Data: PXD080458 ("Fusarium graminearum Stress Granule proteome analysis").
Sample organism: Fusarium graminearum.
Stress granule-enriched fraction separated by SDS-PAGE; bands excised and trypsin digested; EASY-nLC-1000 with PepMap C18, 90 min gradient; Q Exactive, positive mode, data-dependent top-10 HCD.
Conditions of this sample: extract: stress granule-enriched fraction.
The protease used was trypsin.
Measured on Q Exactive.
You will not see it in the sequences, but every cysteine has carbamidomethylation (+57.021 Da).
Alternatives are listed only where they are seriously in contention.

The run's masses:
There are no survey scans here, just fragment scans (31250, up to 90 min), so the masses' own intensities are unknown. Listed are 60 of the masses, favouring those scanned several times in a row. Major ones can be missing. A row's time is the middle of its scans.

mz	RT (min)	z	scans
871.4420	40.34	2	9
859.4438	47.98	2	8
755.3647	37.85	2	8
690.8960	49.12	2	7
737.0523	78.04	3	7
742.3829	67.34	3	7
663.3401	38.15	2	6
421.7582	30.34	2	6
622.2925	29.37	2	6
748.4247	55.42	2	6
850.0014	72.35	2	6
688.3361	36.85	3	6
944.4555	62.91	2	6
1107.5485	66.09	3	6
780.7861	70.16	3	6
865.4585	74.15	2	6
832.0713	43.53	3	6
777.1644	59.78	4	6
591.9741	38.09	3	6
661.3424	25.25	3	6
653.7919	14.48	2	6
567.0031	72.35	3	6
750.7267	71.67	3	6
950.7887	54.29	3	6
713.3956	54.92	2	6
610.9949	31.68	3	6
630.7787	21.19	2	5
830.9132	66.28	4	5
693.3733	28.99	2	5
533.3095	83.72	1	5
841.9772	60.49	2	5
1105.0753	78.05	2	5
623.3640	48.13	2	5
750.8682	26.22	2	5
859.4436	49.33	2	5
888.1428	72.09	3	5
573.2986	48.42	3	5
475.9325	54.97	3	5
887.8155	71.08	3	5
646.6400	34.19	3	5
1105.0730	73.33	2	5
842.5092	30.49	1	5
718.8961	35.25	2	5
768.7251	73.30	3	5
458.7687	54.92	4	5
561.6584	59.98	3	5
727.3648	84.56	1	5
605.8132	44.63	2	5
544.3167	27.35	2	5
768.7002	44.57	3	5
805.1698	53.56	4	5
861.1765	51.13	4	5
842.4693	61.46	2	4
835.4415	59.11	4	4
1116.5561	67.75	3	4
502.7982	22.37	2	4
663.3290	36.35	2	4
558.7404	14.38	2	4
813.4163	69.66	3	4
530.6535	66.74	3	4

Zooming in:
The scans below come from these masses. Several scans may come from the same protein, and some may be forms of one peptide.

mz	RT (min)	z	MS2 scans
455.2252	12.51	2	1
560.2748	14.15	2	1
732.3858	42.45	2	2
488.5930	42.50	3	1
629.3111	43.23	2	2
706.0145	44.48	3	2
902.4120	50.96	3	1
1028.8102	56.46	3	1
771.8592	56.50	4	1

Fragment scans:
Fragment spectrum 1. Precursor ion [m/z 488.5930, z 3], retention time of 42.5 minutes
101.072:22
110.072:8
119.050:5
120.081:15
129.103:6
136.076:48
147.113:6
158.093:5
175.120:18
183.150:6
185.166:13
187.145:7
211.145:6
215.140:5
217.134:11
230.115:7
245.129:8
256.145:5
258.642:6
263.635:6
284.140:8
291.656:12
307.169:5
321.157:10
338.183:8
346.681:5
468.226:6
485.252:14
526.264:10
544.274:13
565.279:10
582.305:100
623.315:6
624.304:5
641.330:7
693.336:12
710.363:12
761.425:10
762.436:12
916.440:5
Best candidate: ITQNSPLQPFYR 99%
Protein: Tyrosinase copper-binding domain-containing protein (FUG_LOCUS187963, A0A2H3FCN1, Gibberella zeae)
Ions assigned:
101.072:22 <immonium Q>
110.072:8 <?>
119.050:5 <?>
120.081:15 <immonium F>
129.103:6 <?>
136.076:48 <immonium Y>
147.113:6 <?>
158.093:5 <y1-NH3>
175.120:18 <y1>
183.150:6 <int(PL-CO)>
185.166:13 <?>
187.145:7 <a2>
211.145:6 <int(PL)>
215.140:5 <b2>
217.134:11 <int(PF-CO)>
230.115:7 <int(TQ)>
245.129:8 <int(PF)>
256.145:5 <?>
258.642:6 <?>
263.635:6 <?>
284.140:8 <?>
291.656:12 <y4++>
307.169:5 <?>
321.157:10 <y2-NH3>
338.183:8 <y2>
346.681:5 <?>
468.226:6 <y3-NH3>
485.252:14 <y3>
526.264:10 <b5-H2O>
544.274:13 <b5>
565.279:10 <y4-NH3>
582.305:100 <y4>
623.315:6 <b6-H2O>
624.304:5 <b6-NH3>
641.330:7 <b6>
693.336:12 <y5-NH3>
710.363:12 <y5>
761.425:10 <?>
762.436:12 <?>
916.440:5 <?>

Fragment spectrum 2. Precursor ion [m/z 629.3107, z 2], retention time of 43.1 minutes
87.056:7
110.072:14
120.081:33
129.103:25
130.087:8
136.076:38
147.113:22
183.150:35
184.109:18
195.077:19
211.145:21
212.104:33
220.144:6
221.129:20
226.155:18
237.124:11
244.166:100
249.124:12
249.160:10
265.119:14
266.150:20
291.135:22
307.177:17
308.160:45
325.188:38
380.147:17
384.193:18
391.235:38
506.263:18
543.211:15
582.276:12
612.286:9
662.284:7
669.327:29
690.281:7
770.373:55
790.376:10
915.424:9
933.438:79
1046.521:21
Best candidate: NPLYTYDFPK 99%
Protein: Tyrosinase copper-binding domain-containing protein (FUG_LOCUS187963, A0A2H3FCN1, Gibberella zeae)
Ions assigned:
87.056:7 <a1>
110.072:14 <?>
120.081:33 <immonium F>
129.103:25 <y1-H2O>
130.087:8 <y1-NH3>
136.076:38 <immonium Y>
147.113:22 <y1>
183.150:35 <int(PL-CO)>
184.109:18 <a2>
195.077:19 <b2-NH3>
211.145:21 <int(PL)>
212.104:33 <b2>
220.144:6 <?>
221.129:20 <?>
226.155:18 <y2-H2O>
237.124:11 <int(YT-CO)>
244.166:100 <y2>
249.124:12 <?>
249.160:10 <?>
265.119:14 <int(YT)>
266.150:20 <?>
291.135:22 <?>
307.177:17 <b3-H2O>
308.160:45 <b3-NH3>
325.188:38 <b3>
380.147:17 <int(TYD)>
384.193:18 <?>
391.235:38 <y3>
506.263:18 <y4>
543.211:15 <int(YTYD)>
582.276:12 <?>
612.286:9 <?>
662.284:7 <?>
669.327:29 <y5>
690.281:7 <?>
770.373:55 <y6>
790.376:10 <?>
915.424:9 <y7-H2O>
933.438:79 <y7>
1046.521:21 <y8>

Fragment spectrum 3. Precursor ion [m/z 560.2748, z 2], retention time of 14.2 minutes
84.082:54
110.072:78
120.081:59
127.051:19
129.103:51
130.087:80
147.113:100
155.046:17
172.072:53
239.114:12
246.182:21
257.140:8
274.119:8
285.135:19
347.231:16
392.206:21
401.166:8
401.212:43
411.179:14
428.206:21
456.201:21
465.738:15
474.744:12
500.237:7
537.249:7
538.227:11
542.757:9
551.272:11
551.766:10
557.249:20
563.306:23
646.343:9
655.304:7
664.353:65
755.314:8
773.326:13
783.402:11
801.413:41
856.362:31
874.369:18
Best candidate: GNFHTSETVK 99%
Protein: Tyrosinase copper-binding domain-containing protein (FUG_LOCUS187963, A0A2H3FCN1, Gibberella zeae)
Ions assigned:
84.082:54 <immonium K-NH3>
110.072:78 <immonium H>
120.081:59 <immonium F>
127.051:19 <?>
129.103:51 <y1-H2O>
130.087:80 <y1-NH3>
147.113:100 <y1>
155.046:17 <b2-NH3>
172.072:53 <b2>
239.114:12 <int(HT)>
246.182:21 <y2>
257.140:8 <int(FH-CO)>
274.119:8 <?>
285.135:19 <int(FH)>
347.231:16 <y3>
392.206:21 <y7-H2O++>
401.166:8 <?>
401.212:43 <y7++>
411.179:14 <?>
428.206:21 <a4>
456.201:21 <b4>
465.738:15 <y8-H2O++>
474.744:12 <y8++>
500.237:7 <?>
537.249:7 <?>
538.227:11 <?>
542.757:9 <?>
551.272:11 <precursor-H2O++>
551.766:10 <precursor-NH3++>
557.249:20 <b5>
563.306:23 <y5>
646.343:9 <y6-H2O>
655.304:7 <?>
664.353:65 <y6>
755.314:8 <b7-H2O>
773.326:13 <b7>
783.402:11 <y7-H2O>
801.413:41 <y7>
856.362:31 <b8-H2O>
874.369:18 <b8>

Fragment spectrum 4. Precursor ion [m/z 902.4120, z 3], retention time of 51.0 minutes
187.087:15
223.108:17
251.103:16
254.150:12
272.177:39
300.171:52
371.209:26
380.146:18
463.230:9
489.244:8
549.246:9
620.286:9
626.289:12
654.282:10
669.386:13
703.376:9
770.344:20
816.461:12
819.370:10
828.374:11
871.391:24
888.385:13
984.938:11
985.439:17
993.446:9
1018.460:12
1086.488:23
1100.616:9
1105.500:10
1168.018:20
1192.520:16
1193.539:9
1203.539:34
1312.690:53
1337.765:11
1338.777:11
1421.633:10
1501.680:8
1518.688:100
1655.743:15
Best candidate: LWAYWQAMHPTQSSFTGSYSGGSR 99%
Protein: Tyrosinase copper-binding domain-containing protein (FUG_LOCUS187963, A0A2H3FCN1, Gibberella zeae)
Ions assigned:
187.087:15 <?>
223.108:17 <y5-H2O++>
251.103:16 <int(SY)>
254.150:12 <?>
272.177:39 <a2>
300.171:52 <b2>
371.209:26 <b3>
380.146:18 <?>
463.230:9 <y5>
489.244:8 <?>
549.246:9 <int(AYWQ)>
620.286:9 <?>
626.289:12 <y6>
654.282:10 <?>
669.386:13 <?>
703.376:9 <?>
770.344:20 <y8>
816.461:12 <?>
819.370:10 <y16-H2O++>
828.374:11 <y16++>
871.391:24 <y9>
888.385:13 <?>
984.938:11 <y19-NH3++>
985.439:17 <y19-NH3++ 13C>
993.446:9 <y19++>
1018.460:12 <y10>
1086.488:23 <y20++>
1100.616:9 <?>
1105.500:10 <y11>
1168.018:20 <y21++>
1192.520:16 <y12>
1193.539:9 <?>
1203.539:34 <y22++>
1312.690:53 <?>
1337.765:11 <?>
1338.777:11 <?>
1421.633:10 <y14>
1501.680:8 <?>
1518.688:100 <y15>
1655.743:15 <y16>

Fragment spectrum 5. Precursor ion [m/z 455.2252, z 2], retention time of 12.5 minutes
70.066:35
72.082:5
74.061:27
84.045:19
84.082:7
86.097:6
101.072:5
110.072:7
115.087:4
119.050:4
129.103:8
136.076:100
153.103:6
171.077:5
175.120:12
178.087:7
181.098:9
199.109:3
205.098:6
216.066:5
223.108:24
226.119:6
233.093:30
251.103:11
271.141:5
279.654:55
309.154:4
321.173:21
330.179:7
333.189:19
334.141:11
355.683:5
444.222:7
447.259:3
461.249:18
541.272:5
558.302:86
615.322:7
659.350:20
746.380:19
Best candidate: YSTPQGTR 99%
Protein: Tyrosinase copper-binding domain-containing protein (FUG_LOCUS187963, A0A2H3FCN1, Gibberella zeae)
Ions assigned:
70.066:35 <immonium P>
72.082:5 <?>
74.061:27 <immonium T>
84.045:19 <immonium Q-NH3>
84.082:7 <?>
86.097:6 <?>
101.072:5 <immonium Q>
110.072:7 <?>
115.087:4 <?>
119.050:4 <?>
129.103:8 <?>
136.076:100 <immonium Y>
153.103:6 <?>
171.077:5 <?>
175.120:12 <y1>
178.087:7 <?>
181.098:9 <int(TP-H2O)>
199.109:3 <int(TP)>
205.098:6 <?>
216.066:5 <?>
223.108:24 <a2>
226.119:6 <int(PQ)>
233.093:30 <b2-H2O>
251.103:11 <b2>
271.141:5 <y5-NH3++>
279.654:55 <y5++>
309.154:4 <?>
321.173:21 <y6-H2O++>
330.179:7 <y6++>
333.189:19 <y3>
334.141:11 <b3-H2O>
355.683:5 <?>
444.222:7 <y4-NH3>
447.259:3 <?>
461.249:18 <y4>
541.272:5 <y5-NH3>
558.302:86 <y5>
615.322:7 <?>
659.350:20 <y6>
746.380:19 <y7>

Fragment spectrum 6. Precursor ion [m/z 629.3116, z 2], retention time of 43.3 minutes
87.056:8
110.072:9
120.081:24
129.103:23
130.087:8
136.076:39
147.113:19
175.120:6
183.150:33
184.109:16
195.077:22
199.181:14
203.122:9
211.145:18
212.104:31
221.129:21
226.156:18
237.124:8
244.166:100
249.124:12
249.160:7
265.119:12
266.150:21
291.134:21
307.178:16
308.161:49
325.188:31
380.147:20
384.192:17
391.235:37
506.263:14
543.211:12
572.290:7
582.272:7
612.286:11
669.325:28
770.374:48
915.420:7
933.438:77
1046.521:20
Same precursor as scan 2 and at about the same time. The peaks in common include that scan's y1, y2, y3, y4, y5, y6, y7 and y8.
Best candidate: NPLYTYDFPK 99%
Protein: Tyrosinase copper-binding domain-containing protein (FUG_LOCUS187963, A0A2H3FCN1, Gibberella zeae)
Ions assigned:
87.056:8 <a1>
110.072:9 <?>
120.081:24 <immonium F>
129.103:23 <y1-H2O>
130.087:8 <y1-NH3>
136.076:39 <immonium Y>
147.113:19 <y1>
175.120:6 <?>
183.150:33 <int(PL-CO)>
184.109:16 <a2>
195.077:22 <b2-NH3>
199.181:14 <?>
203.122:9 <?>
211.145:18 <int(PL)>
212.104:31 <b2>
221.129:21 <?>
226.156:18 <y2-H2O>
237.124:8 <int(YT-CO)>
244.166:100 <y2>
249.124:12 <?>
249.160:7 <?>
265.119:12 <int(YT)>
266.150:21 <?>
291.134:21 <?>
307.178:16 <b3-H2O>
308.161:49 <b3-NH3>
325.188:31 <b3>
380.147:20 <int(TYD)>
384.192:17 <?>
391.235:37 <y3>
506.263:14 <y4>
543.211:12 <int(YTYD)>
572.290:7 <y9++>
582.272:7 <?>
612.286:11 <?>
669.325:28 <y5>
770.374:48 <y6>
915.420:7 <y7-H2O>
933.438:77 <y7>
1046.521:20 <y8>

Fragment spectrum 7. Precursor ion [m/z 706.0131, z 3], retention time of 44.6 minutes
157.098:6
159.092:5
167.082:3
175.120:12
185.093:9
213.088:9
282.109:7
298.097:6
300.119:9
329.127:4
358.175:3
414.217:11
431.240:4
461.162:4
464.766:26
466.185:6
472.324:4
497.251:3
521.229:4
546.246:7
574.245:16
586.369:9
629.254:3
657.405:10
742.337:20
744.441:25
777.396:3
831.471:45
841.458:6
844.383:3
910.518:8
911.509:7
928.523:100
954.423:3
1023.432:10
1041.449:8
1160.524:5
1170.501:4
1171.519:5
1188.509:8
Best candidate: IYHCPAPDSFPSSANALLR 99%
Protein: Tyrosinase copper-binding domain-containing protein (FUG_LOCUS187963, A0A2H3FCN1, Gibberella zeae)
Ions assigned:
157.098:6 <int(PS-CO)>
159.092:5 <?>
167.082:3 <int(PS-H2O)>
175.120:12 <y1>
185.093:9 <int(PS)>
213.088:9 <int(PD)>
282.109:7 <int(PDS-H2O)>
298.097:6 <int(HC)>
300.119:9 <int(PDS)>
329.127:4 <int(CPA)>
358.175:3 <?>
414.217:11 <b3>
431.240:4 <?>
461.162:4 <int(YHC)>
464.766:26 <y9++>
466.185:6 <int(HCPA)>
472.324:4 <y4>
497.251:3 <?>
521.229:4 <b9++>
546.246:7 <?>
574.245:16 <b4>
586.369:9 <y5>
629.254:3 <?>
657.405:10 <y6>
742.337:20 <b6>
744.441:25 <y7>
777.396:3 <?>
831.471:45 <y8>
841.458:6 <?>
844.383:3 <?>
910.518:8 <y9-H2O>
911.509:7 <y9-NH3>
928.523:100 <y9>
954.423:3 <b8>
1023.432:10 <b9-H2O>
1041.449:8 <b9>
1160.524:5 <a10>
1170.501:4 <b10-H2O>
1171.519:5 <?>
1188.509:8 <b10>

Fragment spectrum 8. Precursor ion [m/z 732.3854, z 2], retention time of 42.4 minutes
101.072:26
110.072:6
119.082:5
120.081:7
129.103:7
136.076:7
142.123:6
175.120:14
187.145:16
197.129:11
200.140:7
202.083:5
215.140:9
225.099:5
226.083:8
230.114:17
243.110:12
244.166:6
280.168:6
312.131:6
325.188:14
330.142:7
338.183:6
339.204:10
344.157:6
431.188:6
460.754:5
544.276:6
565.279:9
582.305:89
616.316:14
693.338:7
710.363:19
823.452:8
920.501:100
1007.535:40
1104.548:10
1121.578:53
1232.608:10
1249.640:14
Same neutral mass as scan 1, in a different charge state and at about the same time. Shared peaks include scan 1's b2, b5, y1, y2, y4 and y5.
Best candidate: ITQNSPLQPFYR 99%
Protein: Tyrosinase copper-binding domain-containing protein (FUG_LOCUS187963, A0A2H3FCN1, Gibberella zeae)
Ions assigned:
101.072:26 <immonium Q>
110.072:6 <?>
119.082:5 <?>
120.081:7 <immonium F>
129.103:7 <?>
136.076:7 <immonium Y>
142.123:6 <?>
175.120:14 <y1>
187.145:16 <a2>
197.129:11 <b2-H2O>
200.140:7 <?>
202.083:5 <int(NS)>
215.140:9 <b2>
225.099:5 <?>
226.083:8 <?>
230.114:17 <int(TQ)>
243.110:12 <int(QN)>
244.166:6 <?>
280.168:6 <?>
312.131:6 <int(QNS-H2O)>
325.188:14 <b3-H2O>
330.142:7 <int(QNS)>
338.183:6 <y2>
339.204:10 <int(PLQ)>
344.157:6 <int(TQN)>
431.188:6 <int(TQNS)>
460.754:5 <y7++>
544.276:6 <b5>
565.279:9 <y4-NH3>
582.305:89 <y4>
616.316:14 <y10-H2O++>
693.338:7 <y5-NH3>
710.363:19 <y5>
823.452:8 <y6>
920.501:100 <y7>
1007.535:40 <y8>
1104.548:10 <y9-NH3>
1121.578:53 <y9>
1232.608:10 <y10-NH3>
1249.640:14 <y10>

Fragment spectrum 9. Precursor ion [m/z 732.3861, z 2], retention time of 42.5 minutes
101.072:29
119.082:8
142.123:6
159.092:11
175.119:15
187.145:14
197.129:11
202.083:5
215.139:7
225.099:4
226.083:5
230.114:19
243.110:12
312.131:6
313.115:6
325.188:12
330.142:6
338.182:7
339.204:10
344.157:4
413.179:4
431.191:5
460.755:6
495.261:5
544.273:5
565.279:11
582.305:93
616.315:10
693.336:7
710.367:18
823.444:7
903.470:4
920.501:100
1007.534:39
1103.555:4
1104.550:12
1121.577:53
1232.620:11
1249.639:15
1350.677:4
Same neutral mass as scan 1, at another charge and at about the same time. Shared peaks include scan 1's b2, b5, y1, y2, y4 and y5.
Best candidate: ITQNSPLQPFYR 99%
Protein: Tyrosinase copper-binding domain-containing protein (FUG_LOCUS187963, A0A2H3FCN1, Gibberella zeae)
Ions assigned:
101.072:29 <immonium Q>
119.082:8 <?>
142.123:6 <?>
159.092:11 <?>
175.119:15 <y1>
187.145:14 <a2>
197.129:11 <b2-H2O>
202.083:5 <int(NS)>
215.139:7 <b2>
225.099:4 <?>
226.083:5 <?>
230.114:19 <int(TQ)>
243.110:12 <int(QN)>
312.131:6 <int(QNS-H2O)>
313.115:6 <?>
325.188:12 <b3-H2O>
330.142:6 <int(QNS)>
338.182:7 <y2>
339.204:10 <int(PLQ)>
344.157:4 <int(TQN)>
413.179:4 <?>
431.191:5 <int(TQNS)>
460.755:6 <y7++>
495.261:5 <y8-H2O++>
544.273:5 <b5>
565.279:11 <y4-NH3>
582.305:93 <y4>
616.315:10 <y10-H2O++>
693.336:7 <y5-NH3>
710.367:18 <y5>
823.444:7 <y6>
903.470:4 <y7-NH3>
920.501:100 <y7>
1007.534:39 <y8>
1103.555:4 <?>
1104.550:12 <y9-NH3>
1121.577:53 <y9>
1232.620:11 <y10-NH3>
1249.639:15 <y10>
1350.677:4 <y11>

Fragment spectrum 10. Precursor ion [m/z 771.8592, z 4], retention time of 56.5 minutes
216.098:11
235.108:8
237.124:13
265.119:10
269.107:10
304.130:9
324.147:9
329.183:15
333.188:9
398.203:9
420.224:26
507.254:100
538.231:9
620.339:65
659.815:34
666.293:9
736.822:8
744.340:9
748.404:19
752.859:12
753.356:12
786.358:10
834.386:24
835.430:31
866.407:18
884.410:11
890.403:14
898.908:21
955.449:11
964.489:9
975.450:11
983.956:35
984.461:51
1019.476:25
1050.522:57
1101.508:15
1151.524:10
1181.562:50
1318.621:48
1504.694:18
Best candidate: SIQSFGYTYAGLEYWHMSQSQLSSSAR 99%
Protein: Tyrosinase copper-binding domain-containing protein (FUG_LOCUS187963, A0A2H3FCN1, Gibberella zeae)
Ions assigned:
216.098:11 <int(QS)>
235.108:8 <int(SF)>
237.124:13 <int(YT-CO)>
265.119:10 <int(YT)>
269.107:10 <int(HM)>
304.130:9 <?>
324.147:9 <int(WH)>
329.183:15 <b3>
333.188:9 <y3>
398.203:9 <b4-H2O>
420.224:26 <y4>
507.254:100 <y5>
538.231:9 <?>
620.339:65 <y6>
659.815:34 <y12++>
666.293:9 <?>
736.822:8 <?>
744.340:9 <y13-NH3++>
748.404:19 <y7>
752.859:12 <y13++>
753.356:12 <y13++ 13C>
786.358:10 <?>
834.386:24 <y14++>
835.430:31 <y8>
866.407:18 <b8-H2O>
884.410:11 <b8>
890.403:14 <y23+++>
898.908:21 <y15++>
955.449:11 <y16++>
964.489:9 <?>
975.450:11 <y17-NH3++>
983.956:35 <y17++>
984.461:51 <y17++ 13C>
1019.476:25 <y18++>
1050.522:57 <y10>
1101.508:15 <?>
1151.524:10 <y20++>
1181.562:50 <y11>
1318.621:48 <y12>
1504.694:18 <y13>

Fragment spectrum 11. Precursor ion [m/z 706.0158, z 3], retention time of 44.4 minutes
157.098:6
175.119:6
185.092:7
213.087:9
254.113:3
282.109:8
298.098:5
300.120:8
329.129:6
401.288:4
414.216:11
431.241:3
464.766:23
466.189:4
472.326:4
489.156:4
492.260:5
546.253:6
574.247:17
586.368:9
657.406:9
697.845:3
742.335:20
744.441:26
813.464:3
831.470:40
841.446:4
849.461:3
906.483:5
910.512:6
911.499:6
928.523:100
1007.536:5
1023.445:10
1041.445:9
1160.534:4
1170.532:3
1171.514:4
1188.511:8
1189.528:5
Same precursor as scan 7 and at about the same time. The peaks in common include scan 7's y1, y4, y5, y6, y7, y8, y9 and y9++.
Best candidate: IYHCPAPDSFPSSANALLR 99%
Protein: Tyrosinase copper-binding domain-containing protein (FUG_LOCUS187963, A0A2H3FCN1, Gibberella zeae)
Ions assigned:
157.098:6 <int(PS-CO)>
175.119:6 <y1>
185.092:7 <int(PS)>
213.087:9 <int(PD)>
254.113:3 <?>
282.109:8 <int(PDS-H2O)>
298.098:5 <int(HC)>
300.120:8 <int(PDS)>
329.129:6 <int(CPA)>
401.288:4 <y3>
414.216:11 <b3>
431.241:3 <?>
464.766:23 <y9++>
466.189:4 <int(HCPA)>
472.326:4 <y4>
489.156:4 <?>
492.260:5 <?>
546.253:6 <a4>
574.247:17 <b4>
586.368:9 <y5>
657.406:9 <y6>
697.845:3 <?>
742.335:20 <b6>
744.441:26 <y7>
813.464:3 <y8-H2O>
831.470:40 <y8>
841.446:4 <?>
849.461:3 <?>
906.483:5 <?>
910.512:6 <y9-H2O>
911.499:6 <y9-NH3>
928.523:100 <y9>
1007.536:5 <?>
1023.445:10 <b9-H2O>
1041.445:9 <b9>
1160.534:4 <?>
1170.532:3 <?>
1171.514:4 <?>
1188.511:8 <b10>
1189.528:5 <?>
Probably co-isolated: QNYTGPFLPGYR [z=2] - y4 = 492.260 | y7 = 849.461 | y8 = 906.483 | y9 = 1007.536

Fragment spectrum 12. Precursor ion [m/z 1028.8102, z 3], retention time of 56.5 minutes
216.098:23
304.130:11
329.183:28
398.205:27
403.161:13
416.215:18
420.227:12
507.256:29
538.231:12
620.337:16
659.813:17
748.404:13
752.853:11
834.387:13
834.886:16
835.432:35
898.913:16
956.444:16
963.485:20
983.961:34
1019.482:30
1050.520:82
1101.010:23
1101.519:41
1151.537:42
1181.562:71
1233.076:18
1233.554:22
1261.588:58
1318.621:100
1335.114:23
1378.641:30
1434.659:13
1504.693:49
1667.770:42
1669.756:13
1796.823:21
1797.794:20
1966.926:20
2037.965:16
The same neutral mass as scan 10, at another charge and at about the same time. The peaks in common include that scan's y12++, y13, y13++, y14++, y15++, y17++, y18++ and y20++.
Best candidate: SIQSFGYTYAGLEYWHMSQSQLSSSAR 99%
Protein: Tyrosinase copper-binding domain-containing protein (FUG_LOCUS187963, A0A2H3FCN1, Gibberella zeae)
Ions assigned:
216.098:23 <int(QS)>
304.130:11 <?>
329.183:28 <b3>
398.205:27 <b4-H2O>
403.161:13 <?>
416.215:18 <b4>
420.227:12 <y4>
507.256:29 <y5>
538.231:12 <?>
620.337:16 <y6>
659.813:17 <y12++>
748.404:13 <y7>
752.853:11 <y13++>
834.387:13 <y14++>
834.886:16 <y14++ 13C>
835.432:35 <y8>
898.913:16 <y15++>
956.444:16 <?>
963.485:20 <y9>
983.961:34 <y17++>
1019.482:30 <y18++>
1050.520:82 <y10>
1101.010:23 <y19++>
1101.519:41 <y19++ 13C>
1151.537:42 <y20++>
1181.562:71 <y11>
1233.076:18 <y21++>
1233.554:22 <?>
1261.588:58 <y22++>
1318.621:100 <y12>
1335.114:23 <y23++>
1378.641:30 <y24++>
1434.659:13 <?>
1504.693:49 <y13>
1667.770:42 <y14>
1669.756:13 <?>
1796.823:21 <y15>
1797.794:20 <?>
1966.926:20 <y17>
2037.965:16 <y18>

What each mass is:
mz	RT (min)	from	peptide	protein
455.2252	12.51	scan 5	YSTPQGTR	Tyrosinase copper-binding domain-containing protein (A0A2H3FCN1)
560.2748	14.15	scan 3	GNFHTSETVK	Tyrosinase copper-binding domain-containing protein (A0A2H3FCN1)
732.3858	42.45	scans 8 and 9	ITQNSPLQPFYR	Tyrosinase copper-binding domain-containing protein (A0A2H3FCN1)
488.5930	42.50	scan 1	ITQNSPLQPFYR	Tyrosinase copper-binding domain-containing protein (A0A2H3FCN1)
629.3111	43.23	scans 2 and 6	NPLYTYDFPK	Tyrosinase copper-binding domain-containing protein (A0A2H3FCN1)
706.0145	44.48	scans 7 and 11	IYHCPAPDSFPSSANALLR	Tyrosinase copper-binding domain-containing protein (A0A2H3FCN1)
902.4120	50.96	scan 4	LWAYWQAMHPTQSSFTGSYSGGSR	Tyrosinase copper-binding domain-containing protein (A0A2H3FCN1)
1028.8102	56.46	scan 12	SIQSFGYTYAGLEYWHMSQSQLSSSAR	Tyrosinase copper-binding domain-containing protein (A0A2H3FCN1)
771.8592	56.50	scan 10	SIQSFGYTYAGLEYWHMSQSQLSSSAR	Tyrosinase copper-binding domain-containing protein (A0A2H3FCN1)

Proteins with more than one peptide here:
- Scans 1, 2, 3, 4, 5, 6, 7, 8, 9, 10, 11 and 12: 7 peptides of Tyrosinase copper-binding domain-containing protein (FUG_LOCUS187963, A0A2H3FCN1, Gibberella zeae). These scans cover residues 192-201, 219-237, 307-350 and 353-389 of its 565 residues.